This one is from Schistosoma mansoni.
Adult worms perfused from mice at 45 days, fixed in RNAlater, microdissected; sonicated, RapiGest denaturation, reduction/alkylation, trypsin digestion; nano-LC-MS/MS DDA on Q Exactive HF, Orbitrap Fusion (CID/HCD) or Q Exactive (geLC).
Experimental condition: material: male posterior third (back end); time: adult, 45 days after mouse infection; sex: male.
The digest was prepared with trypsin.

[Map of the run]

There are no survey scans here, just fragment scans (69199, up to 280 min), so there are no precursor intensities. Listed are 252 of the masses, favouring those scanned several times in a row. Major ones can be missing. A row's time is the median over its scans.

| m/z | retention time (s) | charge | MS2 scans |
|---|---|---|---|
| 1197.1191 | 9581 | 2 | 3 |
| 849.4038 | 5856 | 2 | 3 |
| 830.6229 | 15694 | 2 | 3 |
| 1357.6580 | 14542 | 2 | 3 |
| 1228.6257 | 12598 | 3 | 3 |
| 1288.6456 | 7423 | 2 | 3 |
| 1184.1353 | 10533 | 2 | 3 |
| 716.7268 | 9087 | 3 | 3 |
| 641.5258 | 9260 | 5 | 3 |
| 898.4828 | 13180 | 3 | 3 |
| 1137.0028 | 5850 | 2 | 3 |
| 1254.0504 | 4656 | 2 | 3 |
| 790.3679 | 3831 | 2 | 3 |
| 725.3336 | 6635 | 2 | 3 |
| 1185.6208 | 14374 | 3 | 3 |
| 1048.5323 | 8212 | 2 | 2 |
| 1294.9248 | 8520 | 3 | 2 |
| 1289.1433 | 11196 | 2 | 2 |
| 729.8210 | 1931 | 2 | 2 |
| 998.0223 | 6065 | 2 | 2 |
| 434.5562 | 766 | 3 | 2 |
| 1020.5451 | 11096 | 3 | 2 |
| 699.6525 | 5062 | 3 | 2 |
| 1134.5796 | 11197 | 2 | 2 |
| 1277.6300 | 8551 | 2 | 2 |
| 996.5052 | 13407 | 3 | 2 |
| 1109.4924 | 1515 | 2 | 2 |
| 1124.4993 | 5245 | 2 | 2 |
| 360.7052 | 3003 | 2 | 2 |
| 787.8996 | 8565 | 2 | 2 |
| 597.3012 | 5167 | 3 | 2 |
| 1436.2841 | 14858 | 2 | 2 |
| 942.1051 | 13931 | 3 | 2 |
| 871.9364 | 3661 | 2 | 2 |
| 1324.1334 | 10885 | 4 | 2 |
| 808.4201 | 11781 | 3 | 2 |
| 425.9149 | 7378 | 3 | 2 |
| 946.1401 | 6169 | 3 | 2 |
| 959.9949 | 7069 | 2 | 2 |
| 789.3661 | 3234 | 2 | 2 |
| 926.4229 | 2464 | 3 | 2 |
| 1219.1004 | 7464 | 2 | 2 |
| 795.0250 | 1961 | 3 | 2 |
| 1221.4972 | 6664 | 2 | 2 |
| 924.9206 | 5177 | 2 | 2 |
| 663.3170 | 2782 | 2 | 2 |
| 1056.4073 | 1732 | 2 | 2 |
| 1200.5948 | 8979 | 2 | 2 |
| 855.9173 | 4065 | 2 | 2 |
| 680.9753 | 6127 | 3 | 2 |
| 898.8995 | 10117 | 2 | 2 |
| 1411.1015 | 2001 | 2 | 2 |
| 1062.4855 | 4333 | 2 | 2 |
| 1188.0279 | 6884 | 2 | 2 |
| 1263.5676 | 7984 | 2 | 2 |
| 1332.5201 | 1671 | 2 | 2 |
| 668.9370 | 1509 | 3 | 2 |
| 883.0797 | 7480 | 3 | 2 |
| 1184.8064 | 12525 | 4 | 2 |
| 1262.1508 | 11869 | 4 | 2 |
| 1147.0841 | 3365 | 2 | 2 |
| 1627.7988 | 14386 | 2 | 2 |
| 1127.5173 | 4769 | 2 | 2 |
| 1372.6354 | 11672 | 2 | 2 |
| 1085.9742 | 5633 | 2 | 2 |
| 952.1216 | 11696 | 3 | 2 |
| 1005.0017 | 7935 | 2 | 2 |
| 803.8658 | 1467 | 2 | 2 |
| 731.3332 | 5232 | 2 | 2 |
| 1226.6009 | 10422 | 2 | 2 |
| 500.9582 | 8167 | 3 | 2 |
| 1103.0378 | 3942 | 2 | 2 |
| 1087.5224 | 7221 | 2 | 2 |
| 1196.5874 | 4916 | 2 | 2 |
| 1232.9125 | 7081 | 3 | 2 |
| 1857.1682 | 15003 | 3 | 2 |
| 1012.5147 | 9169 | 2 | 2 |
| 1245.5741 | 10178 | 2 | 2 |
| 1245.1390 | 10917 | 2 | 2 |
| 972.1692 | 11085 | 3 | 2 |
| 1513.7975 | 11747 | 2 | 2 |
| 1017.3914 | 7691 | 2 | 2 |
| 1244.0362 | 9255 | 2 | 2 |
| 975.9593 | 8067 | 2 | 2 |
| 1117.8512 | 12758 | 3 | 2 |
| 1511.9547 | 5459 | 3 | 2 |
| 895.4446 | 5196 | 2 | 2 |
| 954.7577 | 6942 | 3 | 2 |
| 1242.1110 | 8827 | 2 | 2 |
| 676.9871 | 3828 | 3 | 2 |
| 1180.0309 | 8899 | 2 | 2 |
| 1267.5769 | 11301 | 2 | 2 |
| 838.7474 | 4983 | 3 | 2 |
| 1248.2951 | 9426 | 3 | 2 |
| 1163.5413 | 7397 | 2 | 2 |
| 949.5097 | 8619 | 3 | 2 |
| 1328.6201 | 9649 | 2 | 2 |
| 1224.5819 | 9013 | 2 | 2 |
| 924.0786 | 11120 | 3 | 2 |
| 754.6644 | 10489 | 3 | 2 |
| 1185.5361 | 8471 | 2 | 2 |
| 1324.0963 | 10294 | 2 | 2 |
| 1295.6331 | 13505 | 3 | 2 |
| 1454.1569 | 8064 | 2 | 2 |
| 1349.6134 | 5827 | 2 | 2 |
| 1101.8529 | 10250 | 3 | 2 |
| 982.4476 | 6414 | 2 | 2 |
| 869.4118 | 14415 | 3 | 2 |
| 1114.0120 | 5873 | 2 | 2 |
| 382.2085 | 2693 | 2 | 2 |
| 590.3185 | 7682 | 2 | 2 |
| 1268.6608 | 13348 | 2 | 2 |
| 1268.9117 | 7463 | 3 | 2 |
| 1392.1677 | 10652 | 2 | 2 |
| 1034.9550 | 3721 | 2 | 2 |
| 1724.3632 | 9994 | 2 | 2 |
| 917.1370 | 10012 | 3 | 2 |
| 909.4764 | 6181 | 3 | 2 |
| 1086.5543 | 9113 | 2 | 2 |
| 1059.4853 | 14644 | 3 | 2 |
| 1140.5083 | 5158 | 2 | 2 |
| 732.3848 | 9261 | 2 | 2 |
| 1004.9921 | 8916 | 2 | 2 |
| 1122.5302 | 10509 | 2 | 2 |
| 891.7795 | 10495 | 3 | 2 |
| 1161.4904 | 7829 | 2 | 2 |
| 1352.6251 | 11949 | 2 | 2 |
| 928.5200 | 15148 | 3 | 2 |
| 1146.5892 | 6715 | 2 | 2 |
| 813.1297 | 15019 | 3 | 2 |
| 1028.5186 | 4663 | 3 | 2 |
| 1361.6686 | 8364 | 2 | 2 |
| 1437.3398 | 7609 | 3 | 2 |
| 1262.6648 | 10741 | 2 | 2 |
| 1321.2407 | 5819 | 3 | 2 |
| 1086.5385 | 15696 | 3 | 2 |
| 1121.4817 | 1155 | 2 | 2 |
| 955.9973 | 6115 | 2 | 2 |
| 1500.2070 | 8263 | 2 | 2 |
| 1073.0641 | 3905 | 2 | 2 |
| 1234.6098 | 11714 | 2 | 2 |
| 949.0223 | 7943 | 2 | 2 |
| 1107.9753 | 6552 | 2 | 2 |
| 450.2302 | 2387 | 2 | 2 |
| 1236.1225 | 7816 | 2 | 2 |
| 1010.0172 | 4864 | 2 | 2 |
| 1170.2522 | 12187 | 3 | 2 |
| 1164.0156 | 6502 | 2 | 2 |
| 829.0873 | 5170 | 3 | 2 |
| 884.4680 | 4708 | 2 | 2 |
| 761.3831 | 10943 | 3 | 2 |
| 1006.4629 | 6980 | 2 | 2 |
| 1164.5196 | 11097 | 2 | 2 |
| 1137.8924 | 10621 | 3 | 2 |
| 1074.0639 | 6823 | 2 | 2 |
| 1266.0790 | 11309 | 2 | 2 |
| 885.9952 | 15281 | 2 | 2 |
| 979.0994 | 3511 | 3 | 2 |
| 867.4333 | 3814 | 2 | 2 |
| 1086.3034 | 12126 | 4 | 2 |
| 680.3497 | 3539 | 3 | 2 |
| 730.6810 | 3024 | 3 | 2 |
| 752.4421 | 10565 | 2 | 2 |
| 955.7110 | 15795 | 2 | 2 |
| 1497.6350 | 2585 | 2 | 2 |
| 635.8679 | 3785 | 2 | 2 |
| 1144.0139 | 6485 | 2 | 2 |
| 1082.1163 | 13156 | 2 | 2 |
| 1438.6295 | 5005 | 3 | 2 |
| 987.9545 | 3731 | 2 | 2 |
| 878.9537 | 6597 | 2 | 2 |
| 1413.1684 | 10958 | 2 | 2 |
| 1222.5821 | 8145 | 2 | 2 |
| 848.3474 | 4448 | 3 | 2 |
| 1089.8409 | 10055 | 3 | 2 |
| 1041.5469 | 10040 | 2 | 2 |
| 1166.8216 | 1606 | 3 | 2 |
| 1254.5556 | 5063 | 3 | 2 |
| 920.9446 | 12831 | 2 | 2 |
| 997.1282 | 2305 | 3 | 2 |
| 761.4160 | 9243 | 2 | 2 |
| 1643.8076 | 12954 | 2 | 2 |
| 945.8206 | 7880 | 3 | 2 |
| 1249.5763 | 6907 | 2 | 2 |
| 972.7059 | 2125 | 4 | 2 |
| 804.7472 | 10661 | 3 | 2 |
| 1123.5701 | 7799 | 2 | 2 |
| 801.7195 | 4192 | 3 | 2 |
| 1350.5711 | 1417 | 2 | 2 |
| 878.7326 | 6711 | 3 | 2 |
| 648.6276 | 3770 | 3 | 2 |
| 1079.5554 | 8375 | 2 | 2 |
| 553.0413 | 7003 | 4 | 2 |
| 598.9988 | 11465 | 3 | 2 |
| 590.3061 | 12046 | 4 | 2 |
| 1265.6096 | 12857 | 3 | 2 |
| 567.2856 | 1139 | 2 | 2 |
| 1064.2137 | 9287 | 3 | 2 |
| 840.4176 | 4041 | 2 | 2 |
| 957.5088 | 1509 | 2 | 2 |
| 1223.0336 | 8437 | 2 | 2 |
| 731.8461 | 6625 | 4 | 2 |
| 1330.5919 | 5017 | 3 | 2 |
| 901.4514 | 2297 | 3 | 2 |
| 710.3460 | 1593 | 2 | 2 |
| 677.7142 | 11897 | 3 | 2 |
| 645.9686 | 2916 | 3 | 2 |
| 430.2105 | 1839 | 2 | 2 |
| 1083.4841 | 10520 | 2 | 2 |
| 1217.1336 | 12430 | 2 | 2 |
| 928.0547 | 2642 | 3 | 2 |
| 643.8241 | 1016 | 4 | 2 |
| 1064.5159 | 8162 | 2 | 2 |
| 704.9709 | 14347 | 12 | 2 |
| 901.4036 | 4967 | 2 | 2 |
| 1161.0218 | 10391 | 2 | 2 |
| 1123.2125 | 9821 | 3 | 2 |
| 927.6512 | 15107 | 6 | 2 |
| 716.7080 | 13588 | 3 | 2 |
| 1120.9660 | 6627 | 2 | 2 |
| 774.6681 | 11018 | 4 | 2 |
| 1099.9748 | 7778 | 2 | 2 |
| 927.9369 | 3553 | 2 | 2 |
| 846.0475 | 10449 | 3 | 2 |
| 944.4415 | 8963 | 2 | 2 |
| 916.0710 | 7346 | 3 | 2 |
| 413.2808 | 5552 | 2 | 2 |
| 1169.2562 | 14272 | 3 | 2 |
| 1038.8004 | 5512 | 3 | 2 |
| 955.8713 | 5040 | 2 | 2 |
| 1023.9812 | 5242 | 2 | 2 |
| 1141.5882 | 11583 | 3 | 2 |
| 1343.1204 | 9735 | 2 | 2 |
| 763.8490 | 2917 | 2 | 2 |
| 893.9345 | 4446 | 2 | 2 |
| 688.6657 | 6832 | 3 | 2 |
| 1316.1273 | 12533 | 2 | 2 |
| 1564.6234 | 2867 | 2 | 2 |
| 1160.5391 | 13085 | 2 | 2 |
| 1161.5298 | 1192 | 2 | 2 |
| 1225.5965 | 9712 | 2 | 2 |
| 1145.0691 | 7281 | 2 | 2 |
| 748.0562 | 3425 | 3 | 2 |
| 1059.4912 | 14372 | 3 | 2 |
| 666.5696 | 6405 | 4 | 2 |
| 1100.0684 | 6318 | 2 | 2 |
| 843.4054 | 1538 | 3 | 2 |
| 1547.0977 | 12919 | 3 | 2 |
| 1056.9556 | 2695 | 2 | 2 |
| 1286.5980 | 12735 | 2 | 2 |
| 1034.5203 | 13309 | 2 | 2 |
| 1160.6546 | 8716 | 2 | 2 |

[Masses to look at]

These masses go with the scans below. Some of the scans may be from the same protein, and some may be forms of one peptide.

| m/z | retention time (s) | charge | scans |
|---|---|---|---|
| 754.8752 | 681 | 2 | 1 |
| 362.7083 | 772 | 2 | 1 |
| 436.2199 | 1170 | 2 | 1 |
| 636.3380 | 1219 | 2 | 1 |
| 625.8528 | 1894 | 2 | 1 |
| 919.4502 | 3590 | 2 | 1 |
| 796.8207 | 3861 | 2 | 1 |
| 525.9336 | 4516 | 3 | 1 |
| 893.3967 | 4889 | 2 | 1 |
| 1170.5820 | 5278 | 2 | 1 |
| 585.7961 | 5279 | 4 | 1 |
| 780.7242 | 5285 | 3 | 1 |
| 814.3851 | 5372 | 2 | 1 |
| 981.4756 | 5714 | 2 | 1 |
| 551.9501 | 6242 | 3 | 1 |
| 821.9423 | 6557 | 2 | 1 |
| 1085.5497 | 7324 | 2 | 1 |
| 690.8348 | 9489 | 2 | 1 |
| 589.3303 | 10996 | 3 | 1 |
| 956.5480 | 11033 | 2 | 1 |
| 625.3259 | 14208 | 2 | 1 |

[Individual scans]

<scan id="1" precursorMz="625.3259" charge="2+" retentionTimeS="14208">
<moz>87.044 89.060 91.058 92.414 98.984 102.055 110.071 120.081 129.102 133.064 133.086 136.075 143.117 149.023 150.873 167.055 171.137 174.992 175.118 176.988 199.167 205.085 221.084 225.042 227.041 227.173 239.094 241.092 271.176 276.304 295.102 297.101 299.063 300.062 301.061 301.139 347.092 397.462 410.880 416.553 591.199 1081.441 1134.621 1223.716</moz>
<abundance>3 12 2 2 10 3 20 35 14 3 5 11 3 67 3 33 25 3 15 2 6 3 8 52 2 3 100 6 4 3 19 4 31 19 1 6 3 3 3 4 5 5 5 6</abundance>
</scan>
What each peak is: nothing assigned
Likeliest peptide: no confident match

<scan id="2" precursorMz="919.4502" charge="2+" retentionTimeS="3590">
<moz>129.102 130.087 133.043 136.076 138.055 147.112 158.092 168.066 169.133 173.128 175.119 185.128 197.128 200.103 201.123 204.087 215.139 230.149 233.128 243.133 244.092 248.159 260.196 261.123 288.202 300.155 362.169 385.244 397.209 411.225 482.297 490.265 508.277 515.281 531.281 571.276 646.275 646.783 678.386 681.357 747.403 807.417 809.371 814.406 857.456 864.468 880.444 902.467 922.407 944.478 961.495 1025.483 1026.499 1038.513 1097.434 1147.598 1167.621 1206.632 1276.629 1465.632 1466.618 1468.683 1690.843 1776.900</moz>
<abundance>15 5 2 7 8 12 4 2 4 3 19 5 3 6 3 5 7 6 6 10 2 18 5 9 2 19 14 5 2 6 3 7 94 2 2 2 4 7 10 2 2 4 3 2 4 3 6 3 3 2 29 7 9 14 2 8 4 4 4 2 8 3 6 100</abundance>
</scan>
What each peak is: 136.076: immonium Y, 158.092: y1-NH3, 175.119: y1, 230.149: a2, 288.202: y2, 508.277: y8(2+), 902.467: y7
Likeliest peptide: KEMEAAYLDEIEQLR (55%); or something unlisted (45%)
Source protein: Putative tropomyosin (G4VSF6), if the peptide is right

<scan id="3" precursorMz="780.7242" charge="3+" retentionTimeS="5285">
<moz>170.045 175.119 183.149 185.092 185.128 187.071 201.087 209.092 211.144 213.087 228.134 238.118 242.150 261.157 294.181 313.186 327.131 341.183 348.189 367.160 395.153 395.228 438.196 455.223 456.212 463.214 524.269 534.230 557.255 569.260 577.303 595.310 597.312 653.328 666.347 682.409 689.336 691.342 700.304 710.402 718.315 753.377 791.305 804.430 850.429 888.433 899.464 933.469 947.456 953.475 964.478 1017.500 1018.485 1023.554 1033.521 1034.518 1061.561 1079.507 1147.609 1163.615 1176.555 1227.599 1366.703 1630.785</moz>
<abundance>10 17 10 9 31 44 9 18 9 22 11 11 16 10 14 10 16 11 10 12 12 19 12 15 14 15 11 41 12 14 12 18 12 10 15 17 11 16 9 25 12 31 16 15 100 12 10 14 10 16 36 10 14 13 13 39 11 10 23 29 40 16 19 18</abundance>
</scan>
What each peak is: 185.128: b2, 294.181: y2, 313.186: ALQ internal, 327.131: NPD internal, 341.183: PDK internal, 395.228: y3, 455.223: PDKN internal, 456.212: PSAAE internal, 524.269: y4, 557.255: PSAAET internal, 577.303: y5-H2O, 595.310: y5, 666.347: y6, 682.409: a6, 710.402: b6, 753.377: y7, 850.429: y8, 947.456: y9-NH3, 964.478: y9, 1079.507: y10, 1147.609: b10-NH3, 1176.555: y11, 1630.785: y15
Likeliest peptide: LALQFHPDKNPDNPSAAETFK (99%)
Source protein: J domain-containing protein (A0A5K4FAX5)

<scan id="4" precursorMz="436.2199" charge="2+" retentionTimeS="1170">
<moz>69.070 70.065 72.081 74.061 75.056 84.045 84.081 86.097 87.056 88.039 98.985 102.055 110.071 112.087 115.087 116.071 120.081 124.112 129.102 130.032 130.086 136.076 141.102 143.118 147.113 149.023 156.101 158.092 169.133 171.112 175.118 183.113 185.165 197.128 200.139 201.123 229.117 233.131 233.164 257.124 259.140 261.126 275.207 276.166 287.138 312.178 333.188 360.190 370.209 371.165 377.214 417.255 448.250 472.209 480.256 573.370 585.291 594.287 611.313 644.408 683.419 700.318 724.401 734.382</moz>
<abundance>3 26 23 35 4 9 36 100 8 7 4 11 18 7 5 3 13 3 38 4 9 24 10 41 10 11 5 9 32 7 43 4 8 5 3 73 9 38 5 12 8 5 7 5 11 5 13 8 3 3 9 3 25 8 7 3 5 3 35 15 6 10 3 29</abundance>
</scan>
What each peak is: 74.061: immonium T, 86.097: immonium L/I, 112.087: immonium R-NH3, 136.076: immonium Y, 158.092: y1-NH3, 175.118: y1, 197.128: b2-CH4SO, 233.131: a2, 259.140: y2-NH3, 261.126: b2, 276.166: y2, 360.190: y3-NH3, 377.214: y3, 448.250: y4, 594.287: y5-NH3, 611.313: y5, 724.401: y6
Likeliest peptide: M[+15.9949]LYATTR (99%)
Source protein: Cofilin (G4LZY0)

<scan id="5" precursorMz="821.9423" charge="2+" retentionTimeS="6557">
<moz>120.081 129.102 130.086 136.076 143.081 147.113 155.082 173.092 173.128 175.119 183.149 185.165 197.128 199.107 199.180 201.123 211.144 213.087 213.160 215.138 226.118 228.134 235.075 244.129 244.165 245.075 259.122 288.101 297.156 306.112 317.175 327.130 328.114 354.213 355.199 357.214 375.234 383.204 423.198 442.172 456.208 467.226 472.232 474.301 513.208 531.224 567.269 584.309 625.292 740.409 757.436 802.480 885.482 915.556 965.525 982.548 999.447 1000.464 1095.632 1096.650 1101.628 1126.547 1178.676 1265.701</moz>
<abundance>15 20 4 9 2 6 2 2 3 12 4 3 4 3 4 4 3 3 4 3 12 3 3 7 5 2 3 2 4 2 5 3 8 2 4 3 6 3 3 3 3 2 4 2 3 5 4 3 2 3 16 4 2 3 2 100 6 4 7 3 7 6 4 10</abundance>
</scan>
What each peak is: 175.119: y1, 215.138: a2, 375.234: y3, 802.480: y8, 915.556: y9, 1101.628: y11
Likeliest peptide: LENNAGELSGGLILSR (90%)
Source protein: Putative talin (G4V654)

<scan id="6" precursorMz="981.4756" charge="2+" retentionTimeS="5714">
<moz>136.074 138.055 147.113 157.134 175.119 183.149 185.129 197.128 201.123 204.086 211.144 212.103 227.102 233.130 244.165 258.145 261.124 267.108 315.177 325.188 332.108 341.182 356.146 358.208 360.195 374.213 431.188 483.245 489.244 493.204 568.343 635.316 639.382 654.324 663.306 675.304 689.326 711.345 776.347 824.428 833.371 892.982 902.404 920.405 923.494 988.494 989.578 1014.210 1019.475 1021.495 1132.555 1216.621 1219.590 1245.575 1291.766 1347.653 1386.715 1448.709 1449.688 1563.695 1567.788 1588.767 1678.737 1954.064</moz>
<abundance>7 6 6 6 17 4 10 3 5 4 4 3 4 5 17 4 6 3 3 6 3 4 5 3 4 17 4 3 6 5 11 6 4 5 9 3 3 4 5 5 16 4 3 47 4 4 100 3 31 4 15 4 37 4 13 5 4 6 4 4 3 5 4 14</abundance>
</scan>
What each peak is: 157.134: a2, 175.119: y1, 185.129: b2, 201.123: SL internal, 332.108: DDT internal, 374.213: y3, 489.244: y4, 675.304: y6, 776.347: y7, 833.371: y8, 902.404: y9-H2O, 920.405: y9, 1019.475: y10, 1132.555: y11, 1219.590: y12, 1347.653: y13, 1448.709: y14, 1563.695: y15, 1678.737: y16
Likeliest peptide: ALVDDTQSLVSGTGEDQAR (99%)
Source protein: Putative talin (G4V654)

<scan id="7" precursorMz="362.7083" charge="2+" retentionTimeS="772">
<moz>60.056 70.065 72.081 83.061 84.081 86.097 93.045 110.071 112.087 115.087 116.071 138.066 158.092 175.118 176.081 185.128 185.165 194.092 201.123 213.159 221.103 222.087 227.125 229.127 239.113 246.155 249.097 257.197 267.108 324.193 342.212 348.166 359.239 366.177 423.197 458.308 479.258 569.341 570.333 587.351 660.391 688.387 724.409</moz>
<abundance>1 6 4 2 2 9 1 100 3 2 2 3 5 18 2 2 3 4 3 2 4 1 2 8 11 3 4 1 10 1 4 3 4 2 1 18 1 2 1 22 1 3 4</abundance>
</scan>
What each peak is: nothing assigned
Likeliest peptide: no peptide assigned

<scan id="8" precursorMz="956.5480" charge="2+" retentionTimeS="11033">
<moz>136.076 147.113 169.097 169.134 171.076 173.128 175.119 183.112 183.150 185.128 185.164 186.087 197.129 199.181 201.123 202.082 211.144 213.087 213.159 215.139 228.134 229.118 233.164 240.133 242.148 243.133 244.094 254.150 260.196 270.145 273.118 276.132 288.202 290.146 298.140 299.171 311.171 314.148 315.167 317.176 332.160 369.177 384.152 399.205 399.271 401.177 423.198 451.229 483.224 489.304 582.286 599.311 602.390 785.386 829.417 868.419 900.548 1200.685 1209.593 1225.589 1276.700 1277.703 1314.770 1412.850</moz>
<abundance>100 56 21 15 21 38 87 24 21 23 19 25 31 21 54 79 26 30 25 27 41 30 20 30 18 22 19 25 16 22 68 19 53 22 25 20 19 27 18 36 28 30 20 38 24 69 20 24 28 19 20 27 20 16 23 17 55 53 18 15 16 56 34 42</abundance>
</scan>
What each peak is: 147.113: y1, 202.082: b2, 260.196: y2, 273.118: b3, 299.171: AQV internal, 314.148: NAQ internal, 315.167: ISN internal, 384.152: b4-NH3, 401.177: b4, 483.224: b5-NH3, 489.304: y4, 582.286: b6-NH3, 599.311: b6, 602.390: y5, 900.548: y8, 1200.685: y11, 1412.850: y13
Likeliest peptide: SNAQVVISNVGQLLQTLK (99%)
Source protein: Putative talin (G4V654)

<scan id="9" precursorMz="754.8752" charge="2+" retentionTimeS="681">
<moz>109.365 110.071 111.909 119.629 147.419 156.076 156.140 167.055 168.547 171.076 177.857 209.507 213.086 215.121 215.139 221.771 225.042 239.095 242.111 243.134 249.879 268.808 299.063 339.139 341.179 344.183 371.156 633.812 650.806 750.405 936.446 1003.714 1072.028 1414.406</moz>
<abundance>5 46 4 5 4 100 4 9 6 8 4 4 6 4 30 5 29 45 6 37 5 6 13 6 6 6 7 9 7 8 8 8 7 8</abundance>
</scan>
What each peak is: 110.071: immonium H, 156.076: y1, 215.139: a2, 243.134: b2, 339.139: NHS internal, 344.183: b3, 633.812: y12(2+), 750.405: y6, 936.446: y8
Likeliest peptide: LETSAAADKNHSKH (90%)
Source protein: Cofilin (G4LZY0)

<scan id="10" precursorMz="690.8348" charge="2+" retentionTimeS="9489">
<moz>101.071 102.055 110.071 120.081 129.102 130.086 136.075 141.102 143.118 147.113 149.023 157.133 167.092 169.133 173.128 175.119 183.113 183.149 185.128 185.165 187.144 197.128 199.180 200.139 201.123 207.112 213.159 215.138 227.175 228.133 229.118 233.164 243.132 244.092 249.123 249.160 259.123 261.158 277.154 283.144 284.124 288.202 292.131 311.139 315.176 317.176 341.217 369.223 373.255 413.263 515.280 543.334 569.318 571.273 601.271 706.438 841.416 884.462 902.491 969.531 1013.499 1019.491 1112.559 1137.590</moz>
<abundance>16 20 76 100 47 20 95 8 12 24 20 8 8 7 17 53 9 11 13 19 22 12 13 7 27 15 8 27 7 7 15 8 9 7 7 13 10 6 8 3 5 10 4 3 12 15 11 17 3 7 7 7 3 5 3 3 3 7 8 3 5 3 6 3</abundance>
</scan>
What each peak is: nothing assigned
Likeliest peptide: no reliable match

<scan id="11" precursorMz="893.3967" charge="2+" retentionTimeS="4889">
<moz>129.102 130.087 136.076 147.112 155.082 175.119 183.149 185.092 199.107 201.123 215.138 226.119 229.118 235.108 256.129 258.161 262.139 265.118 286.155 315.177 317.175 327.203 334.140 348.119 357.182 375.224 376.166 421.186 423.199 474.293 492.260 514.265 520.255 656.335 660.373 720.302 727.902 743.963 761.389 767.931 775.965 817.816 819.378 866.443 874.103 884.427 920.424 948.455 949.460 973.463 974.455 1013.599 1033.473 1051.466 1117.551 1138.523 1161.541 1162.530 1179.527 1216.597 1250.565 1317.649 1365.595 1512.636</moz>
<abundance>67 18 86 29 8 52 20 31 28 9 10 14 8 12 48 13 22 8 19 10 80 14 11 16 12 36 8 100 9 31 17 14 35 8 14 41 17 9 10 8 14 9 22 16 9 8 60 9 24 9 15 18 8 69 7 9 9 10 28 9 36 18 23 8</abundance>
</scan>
What each peak is: 175.119: y1, 185.092: b2-H2O, 256.129: b3-H2O, 286.155: y2-H2O, 334.140: AFD internal, 720.302: y6, 819.378: y7, 920.424: y8, 1051.466: y9, 1179.527: y10, 1250.565: y11, 1365.595: y12
Likeliest peptide: TTAFDAQMTVGQAC[+57.0215]ER (99%)
Source protein: Putative talin (G4V654)

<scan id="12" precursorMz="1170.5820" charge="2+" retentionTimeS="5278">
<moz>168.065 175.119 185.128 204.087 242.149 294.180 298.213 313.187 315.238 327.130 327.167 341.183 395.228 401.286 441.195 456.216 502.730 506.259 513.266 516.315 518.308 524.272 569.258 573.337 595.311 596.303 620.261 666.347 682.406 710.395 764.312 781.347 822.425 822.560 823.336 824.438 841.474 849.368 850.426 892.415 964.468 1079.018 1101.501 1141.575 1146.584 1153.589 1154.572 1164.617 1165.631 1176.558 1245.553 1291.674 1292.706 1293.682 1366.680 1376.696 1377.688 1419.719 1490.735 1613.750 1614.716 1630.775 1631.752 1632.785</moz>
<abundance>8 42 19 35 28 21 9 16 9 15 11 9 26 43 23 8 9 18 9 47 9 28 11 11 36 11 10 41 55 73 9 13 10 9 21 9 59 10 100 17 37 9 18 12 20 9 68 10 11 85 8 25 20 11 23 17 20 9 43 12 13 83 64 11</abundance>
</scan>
Same neutral mass as scan 3, at another charge and at about the same time. Recurring here: that scan's y3, y4, y5, y6, y8, y9, y11 and y15.
What each peak is: 185.128: b2, 242.149: LQ internal, 294.180: y2, 298.213: b3, 313.187: ALQ internal, 327.130: NPD internal, 327.167: PSAA internal, 341.183: PDK internal, 395.228: y3, 506.259: y4-H2O, 524.272: y4, 573.337: b5, 595.311: y5, 666.347: y6, 682.406: a6, 710.395: b6, 850.426: y8, 964.468: y9, 1164.617: b10, 1165.631: b10+i, 1176.558: y11, 1376.696: b12, 1377.688: b12+i, 1490.735: b13, 1613.750: y15-NH3, 1630.775: y15
Likeliest peptide: LALQFHPDKNPDNPSAAETFK (99%)
Source protein: J domain-containing protein (A0A5K4FAX5)

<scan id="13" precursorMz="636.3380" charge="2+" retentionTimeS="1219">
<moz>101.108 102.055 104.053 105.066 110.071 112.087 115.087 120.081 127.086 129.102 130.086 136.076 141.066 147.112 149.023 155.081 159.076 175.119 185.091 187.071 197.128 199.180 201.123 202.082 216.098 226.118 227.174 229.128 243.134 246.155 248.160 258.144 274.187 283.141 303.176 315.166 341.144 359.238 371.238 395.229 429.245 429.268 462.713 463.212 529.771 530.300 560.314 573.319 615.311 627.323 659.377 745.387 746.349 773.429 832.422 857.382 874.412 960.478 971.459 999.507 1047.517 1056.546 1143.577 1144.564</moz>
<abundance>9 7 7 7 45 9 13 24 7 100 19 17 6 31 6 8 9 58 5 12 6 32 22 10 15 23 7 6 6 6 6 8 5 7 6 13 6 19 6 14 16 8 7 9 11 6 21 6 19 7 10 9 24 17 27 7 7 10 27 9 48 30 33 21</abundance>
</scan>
What each peak is: 101.108: a1, 102.055: immonium E, 112.087: immonium R-NH3, 175.119: y1, 229.128: y2-NH3, 246.155: y2, 315.166: SNI internal, 341.144: PEN internal, 359.238: y3, 560.314: y5, 627.323: precursor-H2O(2+), 659.377: y6, 773.429: y7, 999.507: y9, 1056.546: y10, 1143.577: y11
Likeliest peptide: KSGPENVSNIAR (99%)
Source protein: Putative talin (G4V654)
Likely interfering peptide: ADDPQMGEGPQK [z=2] - 147.112: y1, 187.071: b2, 429.245: y4, 615.311: y6, 746.349: y7, 874.412: y8, 971.459: y9

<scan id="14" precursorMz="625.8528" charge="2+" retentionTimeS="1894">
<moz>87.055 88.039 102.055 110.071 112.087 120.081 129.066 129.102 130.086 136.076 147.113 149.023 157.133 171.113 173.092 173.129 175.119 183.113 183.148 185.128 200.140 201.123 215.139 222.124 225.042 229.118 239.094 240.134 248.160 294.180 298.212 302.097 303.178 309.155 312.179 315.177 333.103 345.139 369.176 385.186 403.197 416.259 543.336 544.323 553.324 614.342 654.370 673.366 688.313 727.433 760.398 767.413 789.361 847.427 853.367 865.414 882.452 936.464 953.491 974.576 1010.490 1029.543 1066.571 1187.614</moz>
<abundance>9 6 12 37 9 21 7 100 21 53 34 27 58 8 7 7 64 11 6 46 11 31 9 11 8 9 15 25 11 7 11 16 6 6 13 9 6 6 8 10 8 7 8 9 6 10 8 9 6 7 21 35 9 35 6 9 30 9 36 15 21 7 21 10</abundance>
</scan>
What each peak is: 87.055: immonium N, 110.071: immonium H, 112.087: immonium R-NH3, 157.133: a2, 175.119: y1, 185.128: b2, 298.212: b3, 312.179: y2, 553.324: y4, 654.370: y5, 865.414: y7-NH3, 882.452: y7, 936.464: y8-NH3, 953.491: y8, 1066.571: y9
Likeliest peptide: AILANNTQIHR (99%)
Source protein: Putative talin (G4V654)

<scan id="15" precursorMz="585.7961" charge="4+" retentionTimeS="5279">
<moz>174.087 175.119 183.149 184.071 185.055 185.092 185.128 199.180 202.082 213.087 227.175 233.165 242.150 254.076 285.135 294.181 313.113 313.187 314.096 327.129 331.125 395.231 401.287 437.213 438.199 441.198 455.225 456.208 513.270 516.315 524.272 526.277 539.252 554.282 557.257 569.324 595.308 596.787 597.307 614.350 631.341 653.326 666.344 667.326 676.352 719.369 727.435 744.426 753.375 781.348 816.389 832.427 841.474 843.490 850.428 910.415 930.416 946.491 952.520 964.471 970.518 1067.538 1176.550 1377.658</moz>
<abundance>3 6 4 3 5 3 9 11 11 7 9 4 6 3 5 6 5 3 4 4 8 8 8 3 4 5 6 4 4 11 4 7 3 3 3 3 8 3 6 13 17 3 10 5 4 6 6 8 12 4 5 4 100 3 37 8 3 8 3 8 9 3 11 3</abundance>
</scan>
Same neutral mass as scan 3, at another charge and at about the same time. The peaks in common include scan 3's y3, y4, y5, y6, y7, y8, y9 and y11.
What each peak is: 185.128: b2, 294.181: y2, 313.187: ALQ internal, 327.129: NPD internal, 395.231: y3, 455.225: PDKN internal, 456.208: PSAAE internal, 524.272: y4, 526.277: LQFH internal, 557.257: PSAAET internal, 595.308: y5, 631.341: b11(2+), 666.344: y6, 753.375: y7, 850.428: y8, 964.471: y9, 1176.550: y11
Likeliest peptide: LALQFHPDKNPDNPSAAETFK (99%)
Source protein: J domain-containing protein (A0A5K4FAX5)

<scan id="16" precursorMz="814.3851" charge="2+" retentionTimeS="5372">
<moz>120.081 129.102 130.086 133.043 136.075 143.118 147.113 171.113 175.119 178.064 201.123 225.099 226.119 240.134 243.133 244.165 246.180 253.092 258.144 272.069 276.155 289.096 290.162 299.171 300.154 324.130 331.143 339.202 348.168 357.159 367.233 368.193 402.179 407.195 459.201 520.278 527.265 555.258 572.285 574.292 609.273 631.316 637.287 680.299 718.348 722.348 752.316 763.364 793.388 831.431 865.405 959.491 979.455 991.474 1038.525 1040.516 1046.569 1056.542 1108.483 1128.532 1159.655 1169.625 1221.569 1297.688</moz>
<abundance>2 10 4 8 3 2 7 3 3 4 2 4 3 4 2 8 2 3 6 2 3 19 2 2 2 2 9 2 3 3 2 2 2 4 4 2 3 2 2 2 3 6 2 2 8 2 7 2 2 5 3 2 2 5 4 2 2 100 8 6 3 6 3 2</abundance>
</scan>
What each peak is: 129.102: y1-H2O, 130.086: y1-NH3, 147.113: y1, 258.144: y2-H2O, 276.155: y2, 300.154: b3, 324.130: AHD internal, 407.195: y3, 520.278: y4, 631.316: y5-H2O, 637.287: b6, 752.316: b7, 763.364: y6, 865.405: b8, 991.474: y8, 1108.483: b10, 1128.532: y9, 1221.569: b11
Likeliest peptide: ADIEAHDINELMEK (99%)
Source protein: Cofilin (G4LZY0)
Likely interfering peptide: GLC[+57.0215]QIPQLSGPTSNR [z=2] - 171.113: b2, 175.119: y1, 331.143: b3, 459.201: b4, 572.285: b5, 574.292: y5, 718.348: y7, 831.431: y8, 959.491: y9, 1056.542: y10, 1169.625: y11, 1297.688: y12

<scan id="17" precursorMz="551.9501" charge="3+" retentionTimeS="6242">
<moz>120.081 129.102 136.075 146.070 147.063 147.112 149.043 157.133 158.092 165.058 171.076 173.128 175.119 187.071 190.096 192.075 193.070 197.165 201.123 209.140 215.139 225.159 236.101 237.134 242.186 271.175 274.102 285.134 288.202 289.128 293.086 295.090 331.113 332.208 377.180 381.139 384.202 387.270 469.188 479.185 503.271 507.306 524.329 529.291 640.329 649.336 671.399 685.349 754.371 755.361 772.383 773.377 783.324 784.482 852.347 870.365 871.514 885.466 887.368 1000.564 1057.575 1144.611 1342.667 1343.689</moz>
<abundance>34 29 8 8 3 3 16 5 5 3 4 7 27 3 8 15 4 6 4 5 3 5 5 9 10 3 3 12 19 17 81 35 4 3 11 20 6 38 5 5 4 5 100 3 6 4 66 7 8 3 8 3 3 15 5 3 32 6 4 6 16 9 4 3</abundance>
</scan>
What each peak is: 120.081: immonium F, 158.092: y1-NH3, 173.128: SL-CO internal, 175.119: y1, 187.071: GE internal, 201.123: SL internal, 209.140: HV-CO internal, 225.159: b2-NH3, 237.134: HV internal, 242.186: b2, 271.175: y2-NH3, 274.102: SGE internal, 285.134: FH internal, 288.202: y2, 384.202: FHV internal, 387.270: y3, 507.306: y4-NH3, 524.329: y4, 529.291: y9(2+), 671.399: y5, 685.349: b7-H3PO4, 754.371: y13-H2O(2+), 772.383: b8-H3PO4, 783.324: b7, 784.482: y6, 852.347: b8-H2O, 870.365: b8, 871.514: y7, 885.466: b9-H3PO4, 1000.564: y8, 1057.575: y9, 1144.611: y10
Likeliest peptide: KLS[+79.9663]TSGESLFHVLR (90%); or KLST[+79.9663]SGESLFHVLR (5%)
The site of the modification is ambiguous.
Source protein: J domain-containing protein (A0A5K4FAX5)

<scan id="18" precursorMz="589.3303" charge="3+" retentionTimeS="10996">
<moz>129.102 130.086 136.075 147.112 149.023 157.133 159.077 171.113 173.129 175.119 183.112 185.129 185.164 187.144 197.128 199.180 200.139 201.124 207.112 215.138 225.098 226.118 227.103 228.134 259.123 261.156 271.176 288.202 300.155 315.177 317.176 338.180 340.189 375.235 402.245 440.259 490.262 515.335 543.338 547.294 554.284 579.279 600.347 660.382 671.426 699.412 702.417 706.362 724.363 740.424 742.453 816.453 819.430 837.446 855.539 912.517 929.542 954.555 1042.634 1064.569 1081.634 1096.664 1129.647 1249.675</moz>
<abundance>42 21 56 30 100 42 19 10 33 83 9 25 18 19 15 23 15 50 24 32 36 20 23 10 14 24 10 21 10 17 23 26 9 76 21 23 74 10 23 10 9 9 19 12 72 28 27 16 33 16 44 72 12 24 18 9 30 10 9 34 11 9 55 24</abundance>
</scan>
What each peak is: 157.133: a2, 175.119: y1, 185.129: b2, 271.176: y2-NH3, 288.202: y2, 300.155: b3, 338.180: ISH internal, 375.235: y3, 490.262: y4, 702.417: y6, 724.363: b7, 816.453: y7, 819.430: b8-H2O, 837.446: b8, 912.517: y8-NH3, 929.542: y8, 1042.634: y9, 1064.569: b10, 1129.647: y10
Likeliest peptide: IADISHSLINLVDSLR (99%)
Source protein: Putative talin (G4V654)

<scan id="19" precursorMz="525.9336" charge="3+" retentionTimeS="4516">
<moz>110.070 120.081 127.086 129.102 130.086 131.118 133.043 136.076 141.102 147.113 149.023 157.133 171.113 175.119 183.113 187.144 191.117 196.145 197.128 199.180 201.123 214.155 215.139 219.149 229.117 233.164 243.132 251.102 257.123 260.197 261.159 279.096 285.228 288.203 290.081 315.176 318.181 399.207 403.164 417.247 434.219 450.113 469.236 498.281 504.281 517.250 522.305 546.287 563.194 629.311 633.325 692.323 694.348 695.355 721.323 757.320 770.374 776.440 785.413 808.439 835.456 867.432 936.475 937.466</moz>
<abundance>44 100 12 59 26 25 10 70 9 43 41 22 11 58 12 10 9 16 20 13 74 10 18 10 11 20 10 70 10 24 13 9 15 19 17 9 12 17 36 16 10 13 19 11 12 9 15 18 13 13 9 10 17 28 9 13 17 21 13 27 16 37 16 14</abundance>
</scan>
What each peak is: 110.070: immonium H, 120.081: immonium F, 129.102: y1-H2O, 130.086: y1-NH3, 136.076: immonium Y, 147.113: y1, 251.102: a2, 279.096: b2, 318.181: GLF internal, 434.219: y7(2+), 504.281: y4, 633.325: y5, 721.323: PHEDNK internal, 770.374: y6, 867.432: y7
Likeliest peptide: DYGLFLPHEDNKK (99%)
Source protein: Putative talin (G4V654)

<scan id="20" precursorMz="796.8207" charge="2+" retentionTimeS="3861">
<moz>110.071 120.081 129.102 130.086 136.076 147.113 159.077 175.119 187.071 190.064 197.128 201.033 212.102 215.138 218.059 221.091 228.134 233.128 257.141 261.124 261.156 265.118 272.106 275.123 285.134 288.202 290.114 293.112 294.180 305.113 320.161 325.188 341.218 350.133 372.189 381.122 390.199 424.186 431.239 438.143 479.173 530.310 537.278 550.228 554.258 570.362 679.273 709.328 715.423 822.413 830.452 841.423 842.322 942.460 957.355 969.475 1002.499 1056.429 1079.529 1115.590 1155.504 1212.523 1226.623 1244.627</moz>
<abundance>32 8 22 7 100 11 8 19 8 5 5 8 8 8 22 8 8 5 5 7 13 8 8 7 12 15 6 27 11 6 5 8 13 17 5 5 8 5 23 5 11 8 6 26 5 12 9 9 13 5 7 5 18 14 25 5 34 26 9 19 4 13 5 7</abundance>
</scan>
What each peak is: 129.102: y1-H2O, 130.086: y1-NH3, 136.076: immonium Y, 147.113: y1, 190.064: a2, 218.059: b2, 261.156: y3, 320.161: YGV internal, 372.189: y4-H2O, 381.122: b3, 390.199: y4, 438.143: b4, 550.228: y5, 679.273: y6, 842.322: y7, 957.355: y8, 1056.429: y9, 1155.504: y10, 1212.523: y11
Likeliest peptide: GC[+57.0215]YGVVDYEC[+57.0215]EGGK (99%)
Source protein: Cofilin (G4LZY0)
Likely interfering peptide: DAYELGDDGKVHFK [z=2] - 187.071: b2, 294.180: y2, 350.133: b3, 431.239: y3, 530.310: y4, 715.423: y6, 830.452: y7, 1002.499: y9, 1115.590: y10, 1244.627: y11

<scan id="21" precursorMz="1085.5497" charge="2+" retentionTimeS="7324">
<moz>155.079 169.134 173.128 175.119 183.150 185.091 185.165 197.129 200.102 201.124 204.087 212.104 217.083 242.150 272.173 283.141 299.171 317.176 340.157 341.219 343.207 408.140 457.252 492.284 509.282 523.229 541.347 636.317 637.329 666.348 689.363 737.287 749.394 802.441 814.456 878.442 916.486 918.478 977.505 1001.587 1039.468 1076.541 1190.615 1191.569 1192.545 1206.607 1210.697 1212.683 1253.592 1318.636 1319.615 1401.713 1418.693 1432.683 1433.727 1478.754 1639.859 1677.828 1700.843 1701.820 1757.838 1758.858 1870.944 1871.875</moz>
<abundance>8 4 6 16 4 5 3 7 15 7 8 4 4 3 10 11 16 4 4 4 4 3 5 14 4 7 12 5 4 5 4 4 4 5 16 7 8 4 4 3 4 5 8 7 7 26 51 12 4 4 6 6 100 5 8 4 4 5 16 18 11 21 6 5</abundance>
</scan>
What each peak is: 175.119: y1, 200.102: b3, 212.104: GPG internal, 242.150: AAV internal, 283.141: PGQ internal, 299.171: b4, 341.219: AVIG internal, 523.229: y4, 636.317: y5, 749.394: y6, 878.442: y7, 977.505: y8, 1076.541: precursor-NH3(2+), 1206.607: y10, 1418.693: y12, 1700.843: y15, 1757.838: y16, 1870.944: y17
Likeliest peptide: GAAVIGPGQPDTQVELLTSC[+57.0215]R as its M+1 isotope (98%)
Source protein: Putative talin (G4V654)

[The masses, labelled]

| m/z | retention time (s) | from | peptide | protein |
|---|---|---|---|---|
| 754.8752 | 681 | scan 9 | LETSAAADKNHSKH | Cofilin (G4LZY0) |
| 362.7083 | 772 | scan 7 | unassigned | - |
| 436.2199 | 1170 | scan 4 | M[+15.9949]LYATTR | Cofilin (G4LZY0) |
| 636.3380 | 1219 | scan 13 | KSGPENVSNIAR | Putative talin (G4V654) |
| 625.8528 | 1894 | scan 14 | AILANNTQIHR | Putative talin (G4V654) |
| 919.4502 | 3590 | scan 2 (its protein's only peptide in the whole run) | KEMEAAYLDEIEQLR (uncertain) | Putative tropomyosin (G4VSF6), if the peptide is right (rests on one peptide) |
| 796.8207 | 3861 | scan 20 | GC[+57.0215]YGVVDYEC[+57.0215]EGGK | Cofilin (G4LZY0) |
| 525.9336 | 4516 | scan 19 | DYGLFLPHEDNKK | Putative talin (G4V654) |
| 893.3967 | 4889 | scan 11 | TTAFDAQMTVGQAC[+57.0215]ER | Putative talin (G4V654) |
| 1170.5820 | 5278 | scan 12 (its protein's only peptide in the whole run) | LALQFHPDKNPDNPSAAETFK | J domain-containing protein (A0A5K4FAX5) (rests on one peptide) |
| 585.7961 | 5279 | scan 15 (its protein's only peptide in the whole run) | LALQFHPDKNPDNPSAAETFK | J domain-containing protein (A0A5K4FAX5) (rests on one peptide) |
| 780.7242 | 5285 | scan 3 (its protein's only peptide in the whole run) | LALQFHPDKNPDNPSAAETFK | J domain-containing protein (A0A5K4FAX5) (rests on one peptide) |
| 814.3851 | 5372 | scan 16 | ADIEAHDINELMEK | Cofilin (G4LZY0) |
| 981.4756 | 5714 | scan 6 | ALVDDTQSLVSGTGEDQAR | Putative talin (G4V654) |
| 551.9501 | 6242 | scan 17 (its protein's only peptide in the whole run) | KLS[+79.9663]TSGESLFHVLR (site uncertain) | J domain-containing protein (A0A5K4FAX5) (rests on one peptide) |
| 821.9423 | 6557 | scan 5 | LENNAGELSGGLILSR | Putative talin (G4V654) |
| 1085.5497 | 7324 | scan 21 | GAAVIGPGQPDTQVELLTSC[+57.0215]R as its M+1 isotope | Putative talin (G4V654) |
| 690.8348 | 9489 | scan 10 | unassigned | - |
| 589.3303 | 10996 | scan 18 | IADISHSLINLVDSLR | Putative talin (G4V654) |
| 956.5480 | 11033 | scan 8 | SNAQVVISNVGQLLQTLK | Putative talin (G4V654) |
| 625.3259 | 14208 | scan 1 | unassigned | - |

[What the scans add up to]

- Scans 3, 12, 15 and 17: 2 peptides of J domain-containing protein (A0A5K4FAX5). These scans cover residues 11-24 and 41-61 of its 220 residues.
- Scans 4, 9, 16 and 20: 4 peptides of Cofilin (G4LZY0). These scans cover residues 62-75, 95-101 and 113-140 of its 140 residues.
- Scans 5, 6, 8, 11, 13, 14, 18, 19 and 21: 9 peptides of Putative talin (G4V654). These scans cover residues 31-46, 62-74, 2312-2330, 2352-2372, 2403-2420, 2504-2514, 2578-2589, 2591-2606 and 2791-2806 of its 2917 residues.